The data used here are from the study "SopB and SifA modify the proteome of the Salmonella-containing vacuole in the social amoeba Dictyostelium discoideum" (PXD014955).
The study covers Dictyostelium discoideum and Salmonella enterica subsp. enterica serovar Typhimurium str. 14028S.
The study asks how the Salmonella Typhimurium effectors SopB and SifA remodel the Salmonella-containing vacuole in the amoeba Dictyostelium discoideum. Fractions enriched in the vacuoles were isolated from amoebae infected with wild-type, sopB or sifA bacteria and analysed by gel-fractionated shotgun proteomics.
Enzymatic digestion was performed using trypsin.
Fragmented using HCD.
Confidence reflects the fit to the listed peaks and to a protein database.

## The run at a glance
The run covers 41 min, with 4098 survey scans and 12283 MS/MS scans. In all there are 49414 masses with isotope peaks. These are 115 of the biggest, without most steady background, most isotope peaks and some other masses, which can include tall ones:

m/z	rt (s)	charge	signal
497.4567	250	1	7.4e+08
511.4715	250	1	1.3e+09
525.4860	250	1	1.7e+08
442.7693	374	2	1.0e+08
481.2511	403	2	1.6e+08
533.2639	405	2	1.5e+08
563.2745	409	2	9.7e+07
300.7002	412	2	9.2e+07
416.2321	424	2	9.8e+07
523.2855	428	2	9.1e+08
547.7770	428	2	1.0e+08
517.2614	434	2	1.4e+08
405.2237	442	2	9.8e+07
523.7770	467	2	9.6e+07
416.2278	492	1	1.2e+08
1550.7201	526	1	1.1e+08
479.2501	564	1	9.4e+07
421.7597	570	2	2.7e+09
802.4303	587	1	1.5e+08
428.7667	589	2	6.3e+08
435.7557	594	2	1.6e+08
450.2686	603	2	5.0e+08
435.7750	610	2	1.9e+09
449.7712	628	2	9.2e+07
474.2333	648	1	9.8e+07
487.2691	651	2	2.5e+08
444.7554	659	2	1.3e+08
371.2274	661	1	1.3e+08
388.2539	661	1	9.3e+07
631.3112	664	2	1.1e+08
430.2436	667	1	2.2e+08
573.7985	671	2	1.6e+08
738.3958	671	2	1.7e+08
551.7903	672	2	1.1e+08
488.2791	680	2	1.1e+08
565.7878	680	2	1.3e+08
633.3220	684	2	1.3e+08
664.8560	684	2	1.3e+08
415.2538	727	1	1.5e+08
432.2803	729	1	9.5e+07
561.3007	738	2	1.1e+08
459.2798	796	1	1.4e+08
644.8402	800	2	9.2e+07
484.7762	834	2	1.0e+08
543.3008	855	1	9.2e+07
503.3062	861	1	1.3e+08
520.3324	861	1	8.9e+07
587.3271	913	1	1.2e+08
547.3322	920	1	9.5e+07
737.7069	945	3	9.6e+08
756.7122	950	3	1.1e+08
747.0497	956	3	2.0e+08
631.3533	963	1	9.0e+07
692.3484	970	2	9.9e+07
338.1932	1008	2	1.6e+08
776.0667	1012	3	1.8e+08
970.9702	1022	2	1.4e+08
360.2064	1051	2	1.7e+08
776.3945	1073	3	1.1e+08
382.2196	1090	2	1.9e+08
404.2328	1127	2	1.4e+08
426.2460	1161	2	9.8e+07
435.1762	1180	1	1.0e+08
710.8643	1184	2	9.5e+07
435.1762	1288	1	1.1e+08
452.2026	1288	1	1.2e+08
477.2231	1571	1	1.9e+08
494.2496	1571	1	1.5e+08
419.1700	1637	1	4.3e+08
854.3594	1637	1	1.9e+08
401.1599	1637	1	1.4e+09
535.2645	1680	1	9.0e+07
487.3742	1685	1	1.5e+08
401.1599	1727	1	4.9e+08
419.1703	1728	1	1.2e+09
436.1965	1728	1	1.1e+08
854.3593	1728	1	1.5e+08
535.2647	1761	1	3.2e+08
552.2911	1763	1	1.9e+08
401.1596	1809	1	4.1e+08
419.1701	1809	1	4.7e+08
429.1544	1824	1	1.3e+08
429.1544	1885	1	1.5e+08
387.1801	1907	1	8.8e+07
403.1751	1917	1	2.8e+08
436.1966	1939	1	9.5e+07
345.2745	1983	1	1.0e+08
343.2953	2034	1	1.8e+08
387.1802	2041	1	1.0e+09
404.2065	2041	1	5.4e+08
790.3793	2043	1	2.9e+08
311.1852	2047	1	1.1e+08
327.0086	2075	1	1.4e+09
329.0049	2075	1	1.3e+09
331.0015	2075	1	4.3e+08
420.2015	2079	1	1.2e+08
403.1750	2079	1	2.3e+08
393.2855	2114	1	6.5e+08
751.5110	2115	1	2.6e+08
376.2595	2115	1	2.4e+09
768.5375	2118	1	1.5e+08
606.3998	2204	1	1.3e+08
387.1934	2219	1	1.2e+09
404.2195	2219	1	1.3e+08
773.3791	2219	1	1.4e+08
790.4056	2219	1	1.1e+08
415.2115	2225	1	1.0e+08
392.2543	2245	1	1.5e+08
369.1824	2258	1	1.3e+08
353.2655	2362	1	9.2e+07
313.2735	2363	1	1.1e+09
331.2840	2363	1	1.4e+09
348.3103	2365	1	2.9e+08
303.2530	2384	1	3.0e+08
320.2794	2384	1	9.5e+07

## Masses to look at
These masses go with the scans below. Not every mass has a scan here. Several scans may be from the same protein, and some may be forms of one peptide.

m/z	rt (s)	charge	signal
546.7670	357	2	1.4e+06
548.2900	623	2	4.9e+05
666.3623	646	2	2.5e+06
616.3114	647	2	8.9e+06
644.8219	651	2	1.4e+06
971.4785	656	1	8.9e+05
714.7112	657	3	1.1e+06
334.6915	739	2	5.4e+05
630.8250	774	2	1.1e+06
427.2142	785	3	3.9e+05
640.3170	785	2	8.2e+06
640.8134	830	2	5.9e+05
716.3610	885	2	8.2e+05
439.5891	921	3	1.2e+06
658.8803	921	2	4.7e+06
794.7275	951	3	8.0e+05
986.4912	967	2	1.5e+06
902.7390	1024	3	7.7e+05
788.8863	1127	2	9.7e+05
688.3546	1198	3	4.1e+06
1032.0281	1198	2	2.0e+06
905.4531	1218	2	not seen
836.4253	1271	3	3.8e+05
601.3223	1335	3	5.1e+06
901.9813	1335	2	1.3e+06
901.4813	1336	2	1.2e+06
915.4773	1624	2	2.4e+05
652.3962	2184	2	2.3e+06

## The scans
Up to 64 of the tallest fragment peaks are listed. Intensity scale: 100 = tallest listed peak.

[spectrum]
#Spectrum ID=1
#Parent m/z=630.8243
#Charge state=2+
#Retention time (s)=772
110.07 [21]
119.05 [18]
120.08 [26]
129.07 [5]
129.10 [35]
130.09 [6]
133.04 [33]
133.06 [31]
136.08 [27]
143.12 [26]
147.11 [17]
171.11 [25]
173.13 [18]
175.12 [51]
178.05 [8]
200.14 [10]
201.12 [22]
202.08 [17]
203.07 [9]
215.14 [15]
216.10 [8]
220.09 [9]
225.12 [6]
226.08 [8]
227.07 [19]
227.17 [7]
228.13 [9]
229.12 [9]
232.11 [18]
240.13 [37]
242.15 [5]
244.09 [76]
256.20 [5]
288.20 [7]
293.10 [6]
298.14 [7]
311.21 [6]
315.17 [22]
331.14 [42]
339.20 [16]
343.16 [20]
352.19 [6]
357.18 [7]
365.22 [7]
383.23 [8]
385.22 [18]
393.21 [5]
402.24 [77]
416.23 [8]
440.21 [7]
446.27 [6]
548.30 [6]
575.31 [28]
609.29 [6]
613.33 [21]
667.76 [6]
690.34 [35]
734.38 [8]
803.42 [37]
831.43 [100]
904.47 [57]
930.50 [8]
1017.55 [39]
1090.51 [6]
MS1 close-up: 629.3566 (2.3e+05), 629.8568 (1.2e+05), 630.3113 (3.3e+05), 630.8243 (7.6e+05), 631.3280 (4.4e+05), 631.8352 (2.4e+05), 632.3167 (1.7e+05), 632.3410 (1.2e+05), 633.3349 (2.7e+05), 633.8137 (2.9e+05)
Potential peptides:
- DQLTIDESIAR: very high, 99%
Source protein: ABC transporter C family member 8 (abcC8, Q54P13)
Labelled peaks: {"b2": 244.09, "y8": 904.47, "y1": 175.12, "y9": 1017.55, "y7": 803.42, "y6": 690.34, "y5": 575.31, "b2-NH3": 227.07, "b2-H2O": 226.08, "a2": 216.10, "b3": 357.18, "b4-H2O": 440.21, "y4": 446.27, "y7-H2O^2": 393.21}

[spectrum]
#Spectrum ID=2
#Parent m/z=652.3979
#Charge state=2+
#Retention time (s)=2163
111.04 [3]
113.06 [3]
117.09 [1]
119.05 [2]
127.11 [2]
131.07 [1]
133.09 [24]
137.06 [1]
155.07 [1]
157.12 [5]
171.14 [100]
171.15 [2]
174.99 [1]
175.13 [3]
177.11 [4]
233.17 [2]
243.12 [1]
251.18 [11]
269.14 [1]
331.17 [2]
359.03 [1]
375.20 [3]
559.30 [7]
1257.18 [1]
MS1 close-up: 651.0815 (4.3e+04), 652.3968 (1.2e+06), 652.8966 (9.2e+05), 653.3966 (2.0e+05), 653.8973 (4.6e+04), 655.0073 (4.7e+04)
Potential peptides: no reliable match

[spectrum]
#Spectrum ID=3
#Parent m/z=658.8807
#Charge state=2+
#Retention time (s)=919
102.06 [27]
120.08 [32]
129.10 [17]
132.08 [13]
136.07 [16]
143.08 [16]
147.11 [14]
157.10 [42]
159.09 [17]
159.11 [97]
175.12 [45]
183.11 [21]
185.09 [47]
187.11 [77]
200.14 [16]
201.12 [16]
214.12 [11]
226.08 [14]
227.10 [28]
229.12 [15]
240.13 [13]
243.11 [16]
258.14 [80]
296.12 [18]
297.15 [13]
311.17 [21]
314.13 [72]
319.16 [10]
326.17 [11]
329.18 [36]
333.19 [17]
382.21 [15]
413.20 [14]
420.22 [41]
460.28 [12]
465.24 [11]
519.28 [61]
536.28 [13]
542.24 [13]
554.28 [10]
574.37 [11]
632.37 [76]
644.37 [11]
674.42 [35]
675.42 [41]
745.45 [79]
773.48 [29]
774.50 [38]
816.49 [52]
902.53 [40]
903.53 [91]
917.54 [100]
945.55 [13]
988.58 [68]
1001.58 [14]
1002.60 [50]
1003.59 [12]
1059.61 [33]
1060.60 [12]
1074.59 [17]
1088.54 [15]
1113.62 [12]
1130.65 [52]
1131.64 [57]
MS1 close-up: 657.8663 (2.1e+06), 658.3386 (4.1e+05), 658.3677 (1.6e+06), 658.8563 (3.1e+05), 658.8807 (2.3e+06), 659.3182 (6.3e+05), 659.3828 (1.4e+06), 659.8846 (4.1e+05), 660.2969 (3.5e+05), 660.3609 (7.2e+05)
Potential peptides:
- SVAAATALLVSASR: very high, 99%
Source protein: Talin-A (talA, P0CE95)
Labelled peaks: {"y9": 917.54, "a2": 159.11, "b3": 258.14, "y7": 745.45, "b2": 187.11, "y6": 632.37, "y10": 988.58, "y5": 519.28, "y12 isotope": 1131.64, "y8": 816.49, "y12": 1130.65, "y1": 175.12, "y4": 420.22, "b4": 329.18, "y11": 1059.61, "b4-H2O": 311.17, "y3": 333.19, "internal AA": 143.08, "b5-H2O": 382.21, "b3-H2O": 240.13, "y12-NH3": 1113.62, "internal AAA": 214.12, "b7-H2O": 554.28}

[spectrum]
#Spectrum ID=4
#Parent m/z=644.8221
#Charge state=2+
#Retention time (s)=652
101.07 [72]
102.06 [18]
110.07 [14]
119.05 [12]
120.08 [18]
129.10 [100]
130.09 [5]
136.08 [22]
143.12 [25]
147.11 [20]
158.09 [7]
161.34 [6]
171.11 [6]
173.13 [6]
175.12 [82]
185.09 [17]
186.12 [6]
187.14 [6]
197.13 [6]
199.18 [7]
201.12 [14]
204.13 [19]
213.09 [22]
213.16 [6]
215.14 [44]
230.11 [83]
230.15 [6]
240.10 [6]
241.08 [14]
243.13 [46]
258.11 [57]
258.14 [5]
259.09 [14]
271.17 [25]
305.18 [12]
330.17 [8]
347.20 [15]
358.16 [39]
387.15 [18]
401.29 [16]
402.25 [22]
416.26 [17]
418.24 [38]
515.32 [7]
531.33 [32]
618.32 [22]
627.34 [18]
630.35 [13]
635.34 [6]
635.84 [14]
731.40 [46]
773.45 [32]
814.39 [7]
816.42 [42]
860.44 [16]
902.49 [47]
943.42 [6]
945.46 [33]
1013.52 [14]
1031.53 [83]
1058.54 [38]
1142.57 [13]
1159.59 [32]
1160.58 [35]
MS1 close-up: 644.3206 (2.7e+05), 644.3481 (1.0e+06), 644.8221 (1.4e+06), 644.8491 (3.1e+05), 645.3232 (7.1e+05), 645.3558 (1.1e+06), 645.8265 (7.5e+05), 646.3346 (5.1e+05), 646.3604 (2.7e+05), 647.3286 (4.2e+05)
Potential peptides:
- AE(cam)EEELIATAR: low, 45%
- (cam)-AEEEELIATAR: very low, 35%
Positional isomers that this scan does not fully resolve.
Source protein: Talin-A (talA, P0CE95), if the peptide is right
Labelled peaks for the leading candidate: {"a2": 230.11, "y9": 1031.53, "y1": 175.12, "b2": 258.11, "y8": 902.49, "y4": 418.24, "y5": 531.33, "y7": 773.45, "immonium E": 102.06, "b3": 387.15, "y3": 347.20, "y9-H2O": 1013.52, "y1-NH3": 158.09, "b2-H2O": 240.10}

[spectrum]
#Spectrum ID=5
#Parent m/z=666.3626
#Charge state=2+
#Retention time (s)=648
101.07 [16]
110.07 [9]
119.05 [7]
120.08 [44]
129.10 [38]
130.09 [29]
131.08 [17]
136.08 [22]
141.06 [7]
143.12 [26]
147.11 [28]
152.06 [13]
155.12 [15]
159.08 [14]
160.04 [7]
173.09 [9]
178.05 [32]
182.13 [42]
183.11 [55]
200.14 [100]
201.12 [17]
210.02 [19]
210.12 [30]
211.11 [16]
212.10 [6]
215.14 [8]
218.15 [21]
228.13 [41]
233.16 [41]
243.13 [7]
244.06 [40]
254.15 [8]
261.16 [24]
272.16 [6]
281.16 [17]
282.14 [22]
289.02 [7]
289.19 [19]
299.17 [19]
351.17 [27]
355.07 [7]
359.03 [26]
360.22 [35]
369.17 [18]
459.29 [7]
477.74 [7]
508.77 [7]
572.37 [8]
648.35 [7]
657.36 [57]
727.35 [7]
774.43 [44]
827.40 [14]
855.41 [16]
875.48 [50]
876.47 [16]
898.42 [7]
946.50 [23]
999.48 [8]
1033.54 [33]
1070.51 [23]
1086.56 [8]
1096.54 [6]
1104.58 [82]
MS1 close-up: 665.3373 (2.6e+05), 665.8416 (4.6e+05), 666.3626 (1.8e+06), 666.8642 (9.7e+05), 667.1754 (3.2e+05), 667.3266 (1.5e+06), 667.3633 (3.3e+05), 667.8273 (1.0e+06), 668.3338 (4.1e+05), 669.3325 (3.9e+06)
Potential peptides:
- QVASATSDLVAAAK: very high, 99%
Source protein: Talin-A (talA, P0CE95)
Labelled peaks: {"a2": 200.14, "y12": 1104.58, "parent-H2O^2": 657.36, "y9": 875.48, "y8": 774.43, "b2": 228.13, "y1-H2O": 129.10, "y4": 360.22, "y11": 1033.54, "b2-H2O": 210.12, "y1-NH3": 130.09, "y1": 147.11, "b3-NH3": 282.14, "y2": 218.15, "b3": 299.17, "y3": 289.19, "b4-NH3": 369.17, "y2-NH3": 201.12, "b3-H2O": 281.16, "internal AS-CO": 131.08, "b2-NH3": 211.11, "a1": 101.07, "b9-H2O": 855.41, "internal AS": 159.08, "internal AT": 173.09, "y6": 572.37, "internal AS-H2O": 141.06, "y5": 459.29, "y3-NH3": 272.16}

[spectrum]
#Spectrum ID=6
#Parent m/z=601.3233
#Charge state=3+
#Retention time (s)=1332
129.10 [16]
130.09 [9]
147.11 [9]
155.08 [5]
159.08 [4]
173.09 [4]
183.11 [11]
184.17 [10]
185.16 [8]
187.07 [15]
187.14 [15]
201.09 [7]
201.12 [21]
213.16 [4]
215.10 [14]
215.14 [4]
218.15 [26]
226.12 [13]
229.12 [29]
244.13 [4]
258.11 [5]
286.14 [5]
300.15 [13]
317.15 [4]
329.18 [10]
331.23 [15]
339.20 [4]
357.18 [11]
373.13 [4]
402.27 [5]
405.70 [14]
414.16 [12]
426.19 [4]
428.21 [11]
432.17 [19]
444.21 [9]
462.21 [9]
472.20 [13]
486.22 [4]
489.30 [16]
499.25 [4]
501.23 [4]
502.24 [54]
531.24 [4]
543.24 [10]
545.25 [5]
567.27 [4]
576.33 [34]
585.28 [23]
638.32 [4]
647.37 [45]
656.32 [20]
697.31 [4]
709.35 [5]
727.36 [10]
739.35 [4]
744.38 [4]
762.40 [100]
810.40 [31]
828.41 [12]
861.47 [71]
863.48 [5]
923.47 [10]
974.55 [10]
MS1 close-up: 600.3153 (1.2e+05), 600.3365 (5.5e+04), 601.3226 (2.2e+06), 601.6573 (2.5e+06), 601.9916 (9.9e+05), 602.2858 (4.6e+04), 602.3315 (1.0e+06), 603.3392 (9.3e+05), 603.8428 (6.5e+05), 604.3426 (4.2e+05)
Potential peptides:
- LDAEGVAATIVDASSAIAK: very high, 99%
Source protein: Talin-A (talA, P0CE95)
Labelled peaks: {"y8": 762.40, "y9": 861.47, "y7": 647.37, "y6": 576.33, "b9-H2O": 810.40, "b2": 229.12, "y2": 218.15, "b6": 585.28, "a2": 201.12, "b7": 656.32, "y5": 489.30, "y1-H2O": 129.10, "internal DA": 187.07, "y3": 331.23, "internal TI-CO": 187.14, "internal VD": 215.10, "internal AAT-H2O": 226.12, "b3": 300.15, "b9": 828.41, "internal AEGV": 357.18, "b8": 727.36, "y10": 974.55, "b10-H2O": 923.47, "y1": 147.11, "y1-NH3": 130.09, "internal IV-CO": 185.16, "internal AE": 201.09, "internal AEG": 258.11, "internal AT-H2O": 155.08, "y4": 402.27, "b8-H2O": 709.35, "internal EGV": 286.14, "internal ASSA": 317.15, "b7-H2O": 638.32, "internal DAEG": 373.13, "b5": 486.22, "y8-H2O": 744.38, "internal IV": 213.16, "internal AAT": 244.13, "internal TI": 215.14, "internal AS": 159.08, "internal AT": 173.09, "b6-H2O": 567.27}

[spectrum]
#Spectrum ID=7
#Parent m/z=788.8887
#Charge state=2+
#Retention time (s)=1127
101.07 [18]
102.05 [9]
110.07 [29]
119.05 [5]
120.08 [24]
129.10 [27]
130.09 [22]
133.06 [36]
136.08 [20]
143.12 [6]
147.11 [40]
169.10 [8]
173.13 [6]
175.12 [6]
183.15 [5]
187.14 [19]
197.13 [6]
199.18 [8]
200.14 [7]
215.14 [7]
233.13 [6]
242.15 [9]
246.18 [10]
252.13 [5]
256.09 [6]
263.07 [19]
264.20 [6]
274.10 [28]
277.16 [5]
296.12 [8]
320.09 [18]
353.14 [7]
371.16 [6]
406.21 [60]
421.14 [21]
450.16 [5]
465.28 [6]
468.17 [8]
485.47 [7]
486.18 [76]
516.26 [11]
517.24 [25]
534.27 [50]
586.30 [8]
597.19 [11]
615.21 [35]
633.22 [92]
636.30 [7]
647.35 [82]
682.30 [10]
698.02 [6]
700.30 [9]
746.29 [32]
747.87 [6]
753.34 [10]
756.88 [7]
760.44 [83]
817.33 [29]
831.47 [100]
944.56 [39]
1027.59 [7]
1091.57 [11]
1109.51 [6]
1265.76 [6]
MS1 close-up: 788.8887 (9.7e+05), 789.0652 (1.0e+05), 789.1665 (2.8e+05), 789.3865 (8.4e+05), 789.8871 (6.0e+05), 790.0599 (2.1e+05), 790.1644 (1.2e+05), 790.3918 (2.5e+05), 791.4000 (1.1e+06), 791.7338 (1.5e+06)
Potential peptides:
- (pyro)-QTTGDM(ox)LALLQC(cam)VK: very high, 99%
Source protein: Talin-A (talA, P0CE95)
Labelled peaks: {"y7": 831.47, "b6": 633.22, "y6": 760.44, "y5": 647.35, "b5": 486.18, "y3": 406.21, "y4": 534.27, "y1": 147.11, "y8": 944.56, "b6-H2O": 615.21, "b7": 746.29, "b8": 817.33, "internal TGD": 274.10, "y1-H2O": 129.10, "y4-NH3": 517.24, "y1-NH3": 130.09, "internal TGDM(ox)": 421.14, "internal DM(ox)": 263.07, "internal GDM(ox)": 320.09, "immonium Q": 101.07, "y9": 1091.57, "y4-H2O": 516.26, "y2": 246.18, "internal LQ": 242.15, "b3-H2O": 296.12, "b5-H2O": 468.17, "y9-CH4SO": 1027.59, "parent-CH4SO^2": 756.88, "b4-H2O": 353.14, "b4": 371.16, "internal TGD-H2O": 256.09}

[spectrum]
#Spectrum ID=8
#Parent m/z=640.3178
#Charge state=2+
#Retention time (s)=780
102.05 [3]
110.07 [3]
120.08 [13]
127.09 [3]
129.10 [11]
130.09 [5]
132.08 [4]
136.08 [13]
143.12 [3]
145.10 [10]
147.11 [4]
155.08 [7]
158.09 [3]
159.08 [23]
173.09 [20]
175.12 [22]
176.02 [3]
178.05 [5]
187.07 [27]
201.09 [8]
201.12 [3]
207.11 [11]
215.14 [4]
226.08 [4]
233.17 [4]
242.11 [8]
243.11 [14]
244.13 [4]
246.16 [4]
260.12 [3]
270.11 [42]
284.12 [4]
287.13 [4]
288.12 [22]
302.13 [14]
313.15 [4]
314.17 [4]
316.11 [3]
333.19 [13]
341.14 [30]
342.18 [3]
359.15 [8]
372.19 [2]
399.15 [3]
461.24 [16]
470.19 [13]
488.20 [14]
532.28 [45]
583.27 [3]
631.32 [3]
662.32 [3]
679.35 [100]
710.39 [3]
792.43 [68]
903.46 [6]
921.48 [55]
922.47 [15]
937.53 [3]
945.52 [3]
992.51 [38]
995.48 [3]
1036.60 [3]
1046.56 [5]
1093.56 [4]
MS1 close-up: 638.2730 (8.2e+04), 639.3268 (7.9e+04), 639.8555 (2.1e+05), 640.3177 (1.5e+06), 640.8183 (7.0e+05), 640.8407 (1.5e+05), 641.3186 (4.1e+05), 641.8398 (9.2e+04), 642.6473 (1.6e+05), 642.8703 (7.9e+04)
Potential peptides:
- DATAEIFAQSAR: very high, 99%
Source protein: Talin-A (talA, P0CE95)
Labelled peaks: {"y6": 679.35, "y7": 792.43, "y8": 921.48, "y5": 532.28, "b3-H2O": 270.11, "y9": 992.51, "b4-H2O": 341.14, "b2": 187.07, "a2": 159.08, "b3": 288.12, "y1": 175.12, "internal AT": 173.09, "y4": 461.24, "b5": 488.20, "internal TAE": 302.13, "y3": 333.19, "b5-H2O": 470.19, "immonium F": 120.08, "internal AT-CO": 145.10, "internal AE": 201.09, "b4": 359.15, "internal AT-H2O": 155.08, "y8-H2O": 903.46, "y10": 1093.56, "y2": 246.16, "internal ATA": 244.13, "internal TAE-H2O": 284.12, "internal AQS": 287.13, "internal AEI": 314.17, "b6-H2O": 583.27, "a3": 260.12, "y6-NH3": 662.32, "immonium E": 102.05, "y1-NH3": 158.09}

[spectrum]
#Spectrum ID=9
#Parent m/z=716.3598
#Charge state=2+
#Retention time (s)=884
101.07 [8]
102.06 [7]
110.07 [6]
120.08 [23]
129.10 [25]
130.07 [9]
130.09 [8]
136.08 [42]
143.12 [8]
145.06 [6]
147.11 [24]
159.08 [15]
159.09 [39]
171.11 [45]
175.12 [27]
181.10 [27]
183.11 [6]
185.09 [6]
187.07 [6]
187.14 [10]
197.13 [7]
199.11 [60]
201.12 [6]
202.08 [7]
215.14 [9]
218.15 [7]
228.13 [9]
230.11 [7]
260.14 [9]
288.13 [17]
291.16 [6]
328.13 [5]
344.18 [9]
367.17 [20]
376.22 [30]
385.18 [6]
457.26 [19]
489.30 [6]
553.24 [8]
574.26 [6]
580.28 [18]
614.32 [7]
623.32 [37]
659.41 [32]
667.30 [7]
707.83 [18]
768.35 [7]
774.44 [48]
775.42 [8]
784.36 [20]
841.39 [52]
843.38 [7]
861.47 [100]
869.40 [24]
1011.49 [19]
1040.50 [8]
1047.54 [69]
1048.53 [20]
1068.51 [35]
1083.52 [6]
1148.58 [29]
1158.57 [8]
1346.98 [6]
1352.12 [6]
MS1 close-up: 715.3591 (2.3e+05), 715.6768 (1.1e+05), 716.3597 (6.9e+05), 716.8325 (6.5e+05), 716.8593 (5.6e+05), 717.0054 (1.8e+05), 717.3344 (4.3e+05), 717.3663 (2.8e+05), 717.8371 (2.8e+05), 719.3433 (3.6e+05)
Potential peptides:
- ADPTWSN(deam)GLISAAK: very high, 99%
Source protein: Talin-A (talA, P0CE95)
Labelled peaks: {"y9": 861.47, "y10": 1047.54, "internal PT": 199.11, "y8": 774.44, "internal GL": 171.11, "immonium W": 159.09, "y12^2": 623.32, "y7": 659.41, "y4": 376.22, "y11": 1148.58, "internal PT-H2O": 181.10, "y1-H2O": 129.10, "y1": 147.11, "b4-H2O": 367.17, "parent-NH3^2": 707.83, "internal TW": 288.13, "a2": 159.08, "internal TW-CO": 260.14, "y1-NH3": 130.09, "internal GL-CO": 143.12, "b5-H2O": 553.24, "internal SAA": 230.11, "y2": 218.15, "y12-H2O^2": 614.32, "y2-NH3": 201.12, "b4": 385.18, "b2": 187.07, "y5": 489.30}

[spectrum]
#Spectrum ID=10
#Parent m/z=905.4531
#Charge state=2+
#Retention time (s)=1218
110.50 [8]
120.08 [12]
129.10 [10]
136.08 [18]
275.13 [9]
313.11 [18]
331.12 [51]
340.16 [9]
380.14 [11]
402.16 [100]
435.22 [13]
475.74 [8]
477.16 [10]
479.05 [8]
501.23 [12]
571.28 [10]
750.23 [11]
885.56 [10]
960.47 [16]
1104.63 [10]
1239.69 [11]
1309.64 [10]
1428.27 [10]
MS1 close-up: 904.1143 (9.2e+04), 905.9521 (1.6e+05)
Potential peptides:
- (fo)-SSQAVVSNVQSFISNSK: very low, 35%
Source protein: Talin-A (talA, P0CE95), if the peptide is right
Labelled peaks: {"b4": 402.16, "b3": 331.12, "b3-H2O": 313.11, "y4": 435.22, "b5": 501.23, "immonium F": 120.08, "y1-H2O": 129.10}

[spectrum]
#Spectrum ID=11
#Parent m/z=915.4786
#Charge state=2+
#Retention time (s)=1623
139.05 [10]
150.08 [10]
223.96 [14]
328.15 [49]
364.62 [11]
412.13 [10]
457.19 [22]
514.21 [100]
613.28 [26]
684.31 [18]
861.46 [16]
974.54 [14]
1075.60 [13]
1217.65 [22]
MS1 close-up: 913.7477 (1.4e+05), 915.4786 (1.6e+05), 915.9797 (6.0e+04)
Potential peptides:
- (fo)-LDAEGVAATIVDASSAIAK: low, 40%
Source protein: Talin-A (talA, P0CE95), if the peptide is right
Labelled peaks: {"b5": 514.21, "b3": 328.15, "b6": 613.28, "y13": 1217.65, "b4": 457.19, "b7": 684.31, "y9": 861.46, "y10": 974.54, "y11": 1075.60}

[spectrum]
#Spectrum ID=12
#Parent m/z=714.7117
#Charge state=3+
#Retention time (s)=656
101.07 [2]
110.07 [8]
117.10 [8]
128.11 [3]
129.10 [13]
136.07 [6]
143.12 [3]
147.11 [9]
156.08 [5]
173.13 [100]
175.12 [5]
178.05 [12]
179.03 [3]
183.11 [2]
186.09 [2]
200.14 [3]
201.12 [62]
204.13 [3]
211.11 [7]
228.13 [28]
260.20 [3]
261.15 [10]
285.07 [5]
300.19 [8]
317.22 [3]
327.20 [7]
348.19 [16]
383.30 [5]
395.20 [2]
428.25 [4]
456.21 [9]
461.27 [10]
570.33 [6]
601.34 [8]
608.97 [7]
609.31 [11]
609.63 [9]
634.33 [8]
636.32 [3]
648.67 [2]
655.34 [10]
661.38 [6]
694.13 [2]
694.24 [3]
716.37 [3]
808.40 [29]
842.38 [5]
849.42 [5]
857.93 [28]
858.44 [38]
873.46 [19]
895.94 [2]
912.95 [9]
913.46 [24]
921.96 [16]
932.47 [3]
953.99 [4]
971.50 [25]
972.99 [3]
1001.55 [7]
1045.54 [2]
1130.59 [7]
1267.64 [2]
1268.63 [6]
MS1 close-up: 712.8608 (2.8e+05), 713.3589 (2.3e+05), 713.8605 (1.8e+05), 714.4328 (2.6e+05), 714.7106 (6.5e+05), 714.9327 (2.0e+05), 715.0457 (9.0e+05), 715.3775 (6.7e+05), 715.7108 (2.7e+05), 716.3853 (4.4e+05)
Potential peptides:
- SIVQVANYHEKPDTVLSNK: very high, 99%
Source protein: Talin-A (talA, P0CE95)
Labelled peaks: {"a2": 173.13, "b2": 201.12, "b8-NH3": 858.44, "y14^2": 808.40, "y15^2": 857.93, "internal VQ": 228.13, "y17^2": 971.50, "y16-NH3^2": 913.46, "y8": 873.46, "y16^2": 921.96, "y3": 348.19, "y1-H2O": 129.10, "y2": 261.15, "y4": 461.27, "y1": 147.11, "y16-H2O^2": 912.95, "b3": 300.19, "immonium H": 110.07, "y11^2": 634.33, "y9": 1001.55, "internal VQV": 327.20, "y10": 1130.59, "immonium Y": 136.07, "y6": 661.38, "y15-NH3^2": 849.42, "b4": 428.25, "b17-H2O^2": 932.47, "internal VQ-CO": 200.14, "internal AN": 186.09, "immonium Q": 101.07, "b2-H2O": 183.11, "y11": 1267.64}

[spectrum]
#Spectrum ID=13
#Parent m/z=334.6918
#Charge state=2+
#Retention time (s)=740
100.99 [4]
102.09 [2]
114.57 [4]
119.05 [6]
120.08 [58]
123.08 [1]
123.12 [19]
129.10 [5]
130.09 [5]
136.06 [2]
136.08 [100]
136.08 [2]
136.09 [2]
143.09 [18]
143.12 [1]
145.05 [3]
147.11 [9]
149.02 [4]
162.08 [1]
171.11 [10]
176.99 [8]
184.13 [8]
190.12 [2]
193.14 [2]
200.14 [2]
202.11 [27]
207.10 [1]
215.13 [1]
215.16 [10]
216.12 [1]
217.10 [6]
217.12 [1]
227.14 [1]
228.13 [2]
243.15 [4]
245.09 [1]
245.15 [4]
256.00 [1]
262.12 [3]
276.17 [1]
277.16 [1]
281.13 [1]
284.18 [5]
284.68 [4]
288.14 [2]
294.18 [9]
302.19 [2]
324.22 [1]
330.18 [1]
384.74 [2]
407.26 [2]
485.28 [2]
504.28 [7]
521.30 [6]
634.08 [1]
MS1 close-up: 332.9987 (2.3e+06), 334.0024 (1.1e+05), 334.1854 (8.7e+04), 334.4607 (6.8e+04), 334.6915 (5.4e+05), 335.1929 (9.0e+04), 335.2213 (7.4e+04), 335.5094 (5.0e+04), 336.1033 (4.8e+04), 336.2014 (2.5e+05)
Potential peptides: no reliable match

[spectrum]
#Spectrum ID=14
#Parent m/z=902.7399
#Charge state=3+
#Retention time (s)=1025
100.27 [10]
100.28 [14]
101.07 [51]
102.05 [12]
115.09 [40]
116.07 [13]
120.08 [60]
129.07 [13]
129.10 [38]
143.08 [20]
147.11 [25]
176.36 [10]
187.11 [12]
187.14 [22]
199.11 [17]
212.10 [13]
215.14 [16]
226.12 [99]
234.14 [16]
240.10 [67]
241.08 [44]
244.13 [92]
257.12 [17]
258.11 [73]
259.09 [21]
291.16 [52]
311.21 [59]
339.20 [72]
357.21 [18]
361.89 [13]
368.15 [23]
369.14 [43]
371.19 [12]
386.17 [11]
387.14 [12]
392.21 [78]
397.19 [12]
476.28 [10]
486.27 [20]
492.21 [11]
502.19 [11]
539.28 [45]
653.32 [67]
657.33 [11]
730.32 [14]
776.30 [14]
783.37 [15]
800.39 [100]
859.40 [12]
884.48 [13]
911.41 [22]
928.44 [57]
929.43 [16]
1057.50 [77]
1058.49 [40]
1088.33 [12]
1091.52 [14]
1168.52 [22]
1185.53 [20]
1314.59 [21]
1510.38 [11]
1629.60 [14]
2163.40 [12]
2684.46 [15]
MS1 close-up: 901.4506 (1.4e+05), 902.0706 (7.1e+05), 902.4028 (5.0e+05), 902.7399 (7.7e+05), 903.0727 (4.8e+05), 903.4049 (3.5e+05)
Potential peptides:
- AATIFDEQQQEEEQEQFNFTGSK via the M+2 peak: very high, 98%
Source protein: Talin-A (talA, P0CE95)
Labelled peaks: {"y7": 800.39, "b3-H2O": 226.12, "b3": 244.13, "y4": 392.21, "y9": 1057.50, "internal EQ": 258.11, "b4-H2O": 339.20, "y6": 653.32, "internal EQ-H2O": 240.10, "immonium F": 120.08, "y8": 928.44, "y3": 291.16, "immonium Q": 101.07, "y5": 539.28, "internal EE-H2O": 241.08, "a2": 115.09, "y1-H2O": 129.10, "y1": 147.11, "y10-NH3": 1168.52, "y8-NH3": 911.41, "internal TI-CO": 187.14, "y11": 1314.59, "internal EE": 259.09, "b5-H2O": 486.27, "b2": 143.08, "b4": 357.21, "internal QQ": 257.12, "y2": 234.14, "internal TI": 215.14, "y7-NH3": 783.37, "immonium E": 102.05}

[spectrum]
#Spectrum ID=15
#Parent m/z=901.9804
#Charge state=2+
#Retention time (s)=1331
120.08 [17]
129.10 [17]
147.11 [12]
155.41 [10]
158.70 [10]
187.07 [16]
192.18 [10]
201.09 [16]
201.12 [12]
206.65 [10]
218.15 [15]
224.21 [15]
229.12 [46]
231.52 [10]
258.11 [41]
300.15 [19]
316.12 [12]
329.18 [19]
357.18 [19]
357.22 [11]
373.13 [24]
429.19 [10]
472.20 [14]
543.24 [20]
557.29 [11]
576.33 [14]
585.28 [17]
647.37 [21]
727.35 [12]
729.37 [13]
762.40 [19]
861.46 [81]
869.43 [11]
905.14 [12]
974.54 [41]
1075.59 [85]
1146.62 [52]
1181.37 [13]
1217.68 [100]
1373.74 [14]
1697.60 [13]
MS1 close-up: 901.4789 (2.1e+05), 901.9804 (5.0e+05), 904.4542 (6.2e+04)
Potential peptides:
- LDAEGVAATIVDASSAIAK via the M+1 peak: very high, 99%
Source protein: Talin-A (talA, P0CE95)
Labelled peaks: {"y13": 1217.68, "y11": 1075.59, "y9": 861.46, "y12": 1146.62, "b2": 229.12, "internal AEG": 258.11, "y10": 974.54, "internal DAEG": 373.13, "y7": 647.37, "b3": 300.15, "internal AEGV": 357.18, "y8": 762.40, "b6": 585.28, "y1-H2O": 129.10, "internal DA": 187.07, "internal AE": 201.09, "y2": 218.15, "y6": 576.33, "y15": 1373.74, "b8": 727.35, "a2": 201.12, "y1": 147.11, "a6": 557.29, "b4": 429.19}

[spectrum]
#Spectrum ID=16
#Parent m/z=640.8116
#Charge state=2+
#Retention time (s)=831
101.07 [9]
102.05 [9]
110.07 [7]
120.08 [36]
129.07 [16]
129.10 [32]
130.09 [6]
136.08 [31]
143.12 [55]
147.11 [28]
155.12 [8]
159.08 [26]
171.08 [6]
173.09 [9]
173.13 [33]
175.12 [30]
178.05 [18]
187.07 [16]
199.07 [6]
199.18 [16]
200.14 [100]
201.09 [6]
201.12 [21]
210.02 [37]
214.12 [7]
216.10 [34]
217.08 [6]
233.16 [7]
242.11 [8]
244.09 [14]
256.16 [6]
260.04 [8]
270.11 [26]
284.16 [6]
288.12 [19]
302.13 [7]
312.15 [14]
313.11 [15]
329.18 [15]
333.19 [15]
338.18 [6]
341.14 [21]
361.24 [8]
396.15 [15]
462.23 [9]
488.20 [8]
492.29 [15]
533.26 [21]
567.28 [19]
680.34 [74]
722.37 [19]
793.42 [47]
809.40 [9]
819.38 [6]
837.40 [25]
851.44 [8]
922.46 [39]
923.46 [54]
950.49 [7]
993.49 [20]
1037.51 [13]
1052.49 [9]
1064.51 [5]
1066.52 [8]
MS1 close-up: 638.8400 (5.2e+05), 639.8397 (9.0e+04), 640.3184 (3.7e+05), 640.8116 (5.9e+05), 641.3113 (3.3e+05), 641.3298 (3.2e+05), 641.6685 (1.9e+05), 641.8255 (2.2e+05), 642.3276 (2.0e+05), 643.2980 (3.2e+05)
Against scan 8, the neutral mass is about 0.99 Da heavier. Shared peaks include scan 8's b2, b3, b5, y1 and y3. Shifted by that mass: scan 8's y4 to 462.23, y5 to 533.26, y6 to 680.34, y7 to 793.42, y8 to 922.46.
Potential peptides:
- DATAEIFAQ(deam)SAR: very high, 99%
Source protein: Talin-A (talA, P0CE95)
Labelled peaks: {"y6": 680.34, "y7": 793.42, "y8": 922.46, "immonium F": 120.08, "y1": 175.12, "b3-H2O": 270.11, "a2": 159.08, "b4-H2O": 341.14, "y5": 533.26, "y9": 993.49, "b3": 288.12, "b2": 187.07, "y3": 333.19, "immonium E": 102.05, "y4": 462.23, "b5": 488.20, "internal TAE": 302.13, "b8": 819.38}

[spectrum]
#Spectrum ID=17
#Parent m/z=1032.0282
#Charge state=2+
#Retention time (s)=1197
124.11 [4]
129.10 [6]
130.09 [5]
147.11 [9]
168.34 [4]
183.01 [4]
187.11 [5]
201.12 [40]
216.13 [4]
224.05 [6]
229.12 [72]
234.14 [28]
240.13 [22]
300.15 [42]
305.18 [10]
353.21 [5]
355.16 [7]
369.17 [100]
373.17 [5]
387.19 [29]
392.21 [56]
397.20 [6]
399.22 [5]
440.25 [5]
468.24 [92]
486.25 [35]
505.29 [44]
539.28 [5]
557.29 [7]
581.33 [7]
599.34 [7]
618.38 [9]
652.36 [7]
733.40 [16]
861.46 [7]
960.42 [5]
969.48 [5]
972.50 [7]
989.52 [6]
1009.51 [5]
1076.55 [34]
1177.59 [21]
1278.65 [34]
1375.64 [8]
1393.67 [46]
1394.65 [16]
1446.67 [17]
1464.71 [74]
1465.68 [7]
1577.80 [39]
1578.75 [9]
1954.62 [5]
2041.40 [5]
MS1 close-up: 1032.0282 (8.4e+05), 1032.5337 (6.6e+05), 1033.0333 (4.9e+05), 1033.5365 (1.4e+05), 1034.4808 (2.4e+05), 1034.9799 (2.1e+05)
Potential peptides:
- DIASVLADTTSQQDILSASK: very high, 99%
Source protein: Talin-A (talA, P0CE95)
Labelled peaks: {"b4-H2O": 369.17, "b5-H2O": 468.24, "y14": 1464.71, "b2": 229.12, "y4": 392.21, "y13": 1393.67, "y5": 505.29, "b3": 300.15, "a2": 201.12, "y15": 1577.80, "b5": 486.25, "y10": 1076.55, "y12": 1278.65, "b4": 387.19, "y2": 234.14, "y11": 1177.59, "y7": 733.40, "y3": 305.18, "y1": 147.11, "y6": 618.38, "b6": 599.34, "b6-H2O": 581.33, "b7-H2O": 652.36, "y8": 861.46, "y9-NH3": 972.50, "y9": 989.52, "y1-H2O": 129.10, "y1-NH3": 130.09, "b10-H2O": 969.48, "internal SV": 187.11, "internal VLAD": 399.22, "y2-H2O": 216.13}

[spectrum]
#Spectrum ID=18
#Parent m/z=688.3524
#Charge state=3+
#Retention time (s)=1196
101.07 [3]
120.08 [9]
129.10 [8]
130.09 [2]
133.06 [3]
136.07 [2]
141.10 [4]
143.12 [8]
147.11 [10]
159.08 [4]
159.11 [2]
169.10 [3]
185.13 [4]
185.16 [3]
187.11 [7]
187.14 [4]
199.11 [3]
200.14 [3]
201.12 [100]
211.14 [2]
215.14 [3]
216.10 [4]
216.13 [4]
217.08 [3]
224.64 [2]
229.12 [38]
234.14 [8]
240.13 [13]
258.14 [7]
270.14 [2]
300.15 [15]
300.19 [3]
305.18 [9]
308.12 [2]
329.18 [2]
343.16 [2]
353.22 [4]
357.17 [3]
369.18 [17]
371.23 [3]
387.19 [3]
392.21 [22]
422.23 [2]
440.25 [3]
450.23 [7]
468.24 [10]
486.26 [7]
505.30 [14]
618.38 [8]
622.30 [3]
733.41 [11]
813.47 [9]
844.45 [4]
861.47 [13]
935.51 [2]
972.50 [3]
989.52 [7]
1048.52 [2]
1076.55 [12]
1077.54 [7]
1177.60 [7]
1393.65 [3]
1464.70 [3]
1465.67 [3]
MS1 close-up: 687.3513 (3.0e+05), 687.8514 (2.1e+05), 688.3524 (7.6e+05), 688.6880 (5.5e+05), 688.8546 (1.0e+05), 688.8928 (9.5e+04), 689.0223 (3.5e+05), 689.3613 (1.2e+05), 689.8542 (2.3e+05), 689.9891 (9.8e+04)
The same neutral mass as scan 17, in a different charge state and at about the same time. Recurring here: scan 17's y5, y6, y7, y8, y9, y10, y11 and y14.
Potential peptides:
- DIASVLADTTSQQDILSASK: very high, 99%
Source protein: Talin-A (talA, P0CE95)
Labelled peaks: {"a2": 201.12, "b2": 229.12, "y4": 392.21, "b4-H2O": 369.18, "b3": 300.15, "y5": 505.30, "y8": 861.47, "internal ASV-H2O": 240.13, "y10": 1076.55, "y7": 733.41, "b5-H2O": 468.24, "y1": 147.11, "y3": 305.18, "y2": 234.14, "y6": 618.38, "y1-H2O": 129.10, "y11": 1177.60, "y9": 989.52, "internal SV": 187.11, "internal ASV": 258.14, "b5": 486.26, "y8-NH3": 844.45, "internal IA": 185.13, "internal SQ": 216.10, "y2-H2O": 216.13, "internal AS": 159.08, "y9-NH3": 972.50, "internal QDI": 357.17, "internal DT": 217.08, "immonium Q": 101.07, "b4": 387.19, "internal IASV": 371.23, "internal SV-H2O": 169.10, "y14": 1464.70, "y8-H2O^2": 422.23, "internal SV-CO": 159.11, "y1-NH3": 130.09}

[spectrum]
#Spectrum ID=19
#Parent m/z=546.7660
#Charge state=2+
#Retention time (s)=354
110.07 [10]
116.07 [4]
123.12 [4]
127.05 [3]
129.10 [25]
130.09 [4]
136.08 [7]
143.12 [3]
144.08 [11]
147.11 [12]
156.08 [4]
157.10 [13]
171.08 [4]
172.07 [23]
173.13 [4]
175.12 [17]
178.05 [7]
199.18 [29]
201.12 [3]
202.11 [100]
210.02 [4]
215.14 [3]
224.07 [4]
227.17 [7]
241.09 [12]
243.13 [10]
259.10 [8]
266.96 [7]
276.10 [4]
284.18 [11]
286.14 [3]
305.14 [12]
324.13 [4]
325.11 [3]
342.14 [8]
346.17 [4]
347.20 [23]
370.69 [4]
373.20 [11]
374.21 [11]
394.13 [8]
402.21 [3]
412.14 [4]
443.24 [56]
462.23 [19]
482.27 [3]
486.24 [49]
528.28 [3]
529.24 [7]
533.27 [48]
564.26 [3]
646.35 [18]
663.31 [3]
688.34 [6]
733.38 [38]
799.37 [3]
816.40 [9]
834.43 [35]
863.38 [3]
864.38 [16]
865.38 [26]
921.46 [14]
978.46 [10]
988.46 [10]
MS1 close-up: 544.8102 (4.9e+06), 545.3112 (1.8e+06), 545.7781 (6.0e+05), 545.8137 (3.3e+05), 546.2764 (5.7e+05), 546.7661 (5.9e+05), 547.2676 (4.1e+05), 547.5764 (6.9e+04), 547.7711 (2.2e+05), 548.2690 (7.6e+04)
Potential peptides:
- NGSTSIADATR: very high, 99%
Source protein: Talin-A (talA, P0CE95)
Labelled peaks: {"y5": 533.27, "y7": 733.38, "y8": 834.43, "y3": 347.20, "b2": 172.07, "y4": 462.23, "y6": 646.35, "y1": 175.12, "y9": 921.46, "b3-H2O": 241.09, "a2": 144.08, "internal TSIA": 373.20, "b4-H2O": 342.14, "b3": 259.10}

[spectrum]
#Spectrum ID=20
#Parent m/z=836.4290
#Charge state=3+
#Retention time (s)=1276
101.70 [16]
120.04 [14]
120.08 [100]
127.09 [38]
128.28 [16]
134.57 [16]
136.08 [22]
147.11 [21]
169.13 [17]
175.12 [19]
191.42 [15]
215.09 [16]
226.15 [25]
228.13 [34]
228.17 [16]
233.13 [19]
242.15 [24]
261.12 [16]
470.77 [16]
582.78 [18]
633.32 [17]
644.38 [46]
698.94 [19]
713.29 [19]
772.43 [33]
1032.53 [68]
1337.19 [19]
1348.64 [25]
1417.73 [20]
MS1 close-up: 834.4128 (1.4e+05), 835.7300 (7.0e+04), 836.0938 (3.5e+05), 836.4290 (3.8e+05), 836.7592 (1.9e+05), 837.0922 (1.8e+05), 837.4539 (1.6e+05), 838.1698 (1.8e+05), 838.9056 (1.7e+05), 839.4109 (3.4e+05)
Potential peptides:
- INIDSFNIIQSNDPYQEVLQR via the M+1 peak: high, 85%
Source protein: Nhe3 (nhe3, Q54CP6)
Labelled peaks: {"immonium F": 120.08, "b2": 228.13, "y6": 772.43, "y11": 1348.64, "internal IQ": 242.15, "immonium Y": 136.08, "y1": 175.12, "internal PY-CO": 233.13, "internal PY": 261.12}

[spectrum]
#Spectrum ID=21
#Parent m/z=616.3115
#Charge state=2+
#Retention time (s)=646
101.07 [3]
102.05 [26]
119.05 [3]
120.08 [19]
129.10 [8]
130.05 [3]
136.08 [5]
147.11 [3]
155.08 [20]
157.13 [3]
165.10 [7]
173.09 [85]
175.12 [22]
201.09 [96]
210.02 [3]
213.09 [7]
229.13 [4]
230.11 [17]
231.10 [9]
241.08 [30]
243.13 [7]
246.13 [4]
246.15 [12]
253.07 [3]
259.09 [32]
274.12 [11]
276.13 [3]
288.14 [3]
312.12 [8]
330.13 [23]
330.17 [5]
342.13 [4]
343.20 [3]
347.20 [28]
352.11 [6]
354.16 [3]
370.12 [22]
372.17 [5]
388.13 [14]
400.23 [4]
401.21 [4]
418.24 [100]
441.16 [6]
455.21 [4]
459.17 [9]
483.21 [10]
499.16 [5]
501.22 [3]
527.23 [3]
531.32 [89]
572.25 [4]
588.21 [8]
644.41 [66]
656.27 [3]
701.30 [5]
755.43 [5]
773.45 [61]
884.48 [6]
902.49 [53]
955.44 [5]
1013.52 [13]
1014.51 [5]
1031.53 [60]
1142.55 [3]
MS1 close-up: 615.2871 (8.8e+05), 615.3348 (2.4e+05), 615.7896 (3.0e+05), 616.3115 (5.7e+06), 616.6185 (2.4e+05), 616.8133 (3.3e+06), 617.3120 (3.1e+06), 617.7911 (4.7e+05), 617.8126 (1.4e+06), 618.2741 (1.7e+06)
Potential peptides:
- AEEEELIATAR: very high, 99%
Source protein: Talin-A (talA, P0CE95)
Labelled peaks: {"y4": 418.24, "b2": 201.09, "y5": 531.32, "a2": 173.09, "y6": 644.41, "y7": 773.45, "y9": 1031.53, "y8": 902.49, "internal EE": 259.09, "internal EE-H2O": 241.08, "y3": 347.20, "immonium E": 102.05, "b3": 330.13, "internal EEE-H2O": 370.12, "y1": 175.12, "internal EEE": 388.13, "y9-H2O": 1013.52, "y2": 246.15, "b4": 459.17, "internal EE-CO": 231.10, "b5": 588.21, "b3-H2O": 312.12, "internal EL": 243.13, "b4-H2O": 441.16, "y8-H2O": 884.48, "y7-H2O": 755.43, "b6": 701.30, "internal EEL": 372.17, "y9-NH3": 1014.51, "y3-NH3": 330.17, "y4-H2O": 400.23, "y4-NH3": 401.21, "y2-NH3": 229.13, "internal EEL-H2O": 354.16, "internal EEEL": 501.22}

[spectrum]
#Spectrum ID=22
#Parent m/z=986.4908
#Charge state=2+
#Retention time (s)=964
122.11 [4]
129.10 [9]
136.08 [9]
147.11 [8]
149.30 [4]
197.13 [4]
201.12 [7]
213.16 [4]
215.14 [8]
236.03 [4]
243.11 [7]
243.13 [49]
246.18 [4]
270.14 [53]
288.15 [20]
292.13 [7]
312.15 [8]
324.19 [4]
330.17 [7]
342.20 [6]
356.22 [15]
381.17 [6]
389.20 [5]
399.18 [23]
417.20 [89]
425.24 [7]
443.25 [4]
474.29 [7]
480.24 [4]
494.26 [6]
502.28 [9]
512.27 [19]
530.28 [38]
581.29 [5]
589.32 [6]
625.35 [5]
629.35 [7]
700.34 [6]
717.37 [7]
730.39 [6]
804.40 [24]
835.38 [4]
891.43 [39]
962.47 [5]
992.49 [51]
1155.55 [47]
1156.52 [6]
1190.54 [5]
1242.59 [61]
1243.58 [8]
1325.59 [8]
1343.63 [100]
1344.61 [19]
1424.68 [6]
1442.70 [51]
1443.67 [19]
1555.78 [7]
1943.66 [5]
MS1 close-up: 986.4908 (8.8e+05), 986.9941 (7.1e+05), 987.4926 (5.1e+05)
Potential peptides:
- SSIEIVTSYTSSQDS(fo)LVK: high, 85%
Source protein: Talin-A (talA, P0CE95)
Labelled peaks: {"y12": 1343.63, "b4": 417.20, "y11": 1242.59, "b3-H2O": 270.14, "y13": 1442.70, "y9": 992.49, "internal IE": 243.13, "y10": 1155.55, "y8": 891.43, "b5": 530.28, "y7": 804.40, "b4-H2O": 399.18, "b3": 288.15, "b5-H2O": 512.27, "internal IEI": 356.22, "a5": 502.28, "y1-H2O": 129.10, "immonium Y": 136.08, "y1": 147.11, "internal IE-CO": 215.14, "internal SIE-H2O": 312.15, "internal SIE": 330.17, "b6": 629.35, "y14": 1555.78, "y4": 474.29, "y6": 717.37, "internal SI": 201.12, "y6-NH3": 700.34, "y5": 589.32, "y13-H2O": 1424.68, "internal EIV": 342.20, "b7": 730.39, "a4": 389.20, "b9-H2O": 962.47, "internal IV": 213.16, "internal SIEI": 443.25, "y2": 246.18, "internal EIV-H2O": 324.19}

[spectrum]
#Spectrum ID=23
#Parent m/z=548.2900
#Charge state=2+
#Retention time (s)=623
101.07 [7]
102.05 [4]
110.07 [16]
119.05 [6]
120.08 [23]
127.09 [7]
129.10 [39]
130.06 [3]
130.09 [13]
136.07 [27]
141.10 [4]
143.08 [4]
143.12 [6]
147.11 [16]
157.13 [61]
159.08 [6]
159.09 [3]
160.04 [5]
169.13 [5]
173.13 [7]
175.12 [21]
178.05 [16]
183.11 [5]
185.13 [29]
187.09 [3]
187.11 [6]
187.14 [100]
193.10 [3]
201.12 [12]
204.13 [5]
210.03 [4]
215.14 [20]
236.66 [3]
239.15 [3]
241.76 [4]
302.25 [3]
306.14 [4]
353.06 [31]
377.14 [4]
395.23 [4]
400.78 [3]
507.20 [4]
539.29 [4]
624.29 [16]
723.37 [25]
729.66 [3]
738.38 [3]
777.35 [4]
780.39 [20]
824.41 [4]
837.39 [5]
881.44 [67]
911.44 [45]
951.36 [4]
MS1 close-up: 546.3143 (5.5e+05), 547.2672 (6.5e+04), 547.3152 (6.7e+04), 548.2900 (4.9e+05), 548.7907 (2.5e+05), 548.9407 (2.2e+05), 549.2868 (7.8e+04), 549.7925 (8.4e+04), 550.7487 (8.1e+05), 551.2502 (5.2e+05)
Potential peptides:
- ALSTVNDFTK: moderate, 80%
Source protein: RhoGEF domain-containing protein (gxcCC, Q54XA7), if the peptide is right
Labelled peaks: {"a2": 157.13, "y8": 911.44, "y1-H2O": 129.10, "b2": 185.13, "y6": 723.37, "immonium F": 120.08, "y5": 624.29, "y1": 147.11, "y1-NH3": 130.09, "internal NDF": 377.14, "y7": 824.41, "y3": 395.23, "parent-H2O^2": 539.29}

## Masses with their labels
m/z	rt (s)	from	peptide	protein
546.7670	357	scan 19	NGSTSIADATR	talA
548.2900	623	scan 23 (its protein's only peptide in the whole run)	ALSTVNDFTK (uncertain)	gxcCC, if the peptide is right (rests on one peptide)
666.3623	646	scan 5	QVASATSDLVAAAK	talA
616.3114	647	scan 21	AEEEELIATAR	talA
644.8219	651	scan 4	AE(cam)EEELIATAR (only a guess)	talA, if the peptide is right
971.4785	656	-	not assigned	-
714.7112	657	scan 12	SIVQVANYHEKPDTVLSNK	talA
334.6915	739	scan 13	not assigned	-
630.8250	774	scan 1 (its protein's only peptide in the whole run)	DQLTIDESIAR	abcC8 (rests on one peptide)
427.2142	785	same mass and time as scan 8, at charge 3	DATAEIFAQSAR	talA
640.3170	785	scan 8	DATAEIFAQSAR	talA
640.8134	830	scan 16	DATAEIFAQ(deam)SAR	talA
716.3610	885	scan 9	ADPTWSN(deam)GLISAAK	talA
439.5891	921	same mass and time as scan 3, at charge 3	SVAAATALLVSASR	talA
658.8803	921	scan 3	SVAAATALLVSASR	talA
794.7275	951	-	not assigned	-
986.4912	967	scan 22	SSIEIVTSYTSSQDS(fo)LVK	talA
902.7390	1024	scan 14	AATIFDEQQQEEEQEQFNFTGSK via the M+2 peak	talA
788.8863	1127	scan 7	(pyro)-QTTGDM(ox)LALLQC(cam)VK	talA
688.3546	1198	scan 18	DIASVLADTTSQQDILSASK	talA
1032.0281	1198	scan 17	DIASVLADTTSQQDILSASK	talA
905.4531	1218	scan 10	(fo)-SSQAVVSNVQSFISNSK (only a guess)	talA, if the peptide is right
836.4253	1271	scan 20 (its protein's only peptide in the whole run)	INIDSFNIIQSNDPYQEVLQR via the M+1 peak	nhe3 (rests on one peptide)
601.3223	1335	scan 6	LDAEGVAATIVDASSAIAK	talA
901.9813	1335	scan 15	LDAEGVAATIVDASSAIAK via the M+1 peak	talA
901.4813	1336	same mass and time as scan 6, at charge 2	LDAEGVAATIVDASSAIAK	talA
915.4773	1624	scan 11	(fo)-LDAEGVAATIVDASSAIAK (only a guess)	talA, if the peptide is right
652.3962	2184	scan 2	not assigned	-

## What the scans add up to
- Scans 3, 5, 6, 7, 8, 9, 12, 14, 15, 16, 17, 18, 19, 21 and 22: 12 peptides of Talin-A (talA, P0CE95). These scans cover residues 2022-2041, 2105-2135, 2140-2157, 2197-2210, 2215-2225, 2294-2312, 2341-2354, 2375-2399 and 2421-2457 of its 2492 residues. Scans 4, 10 and 11 may belong here too.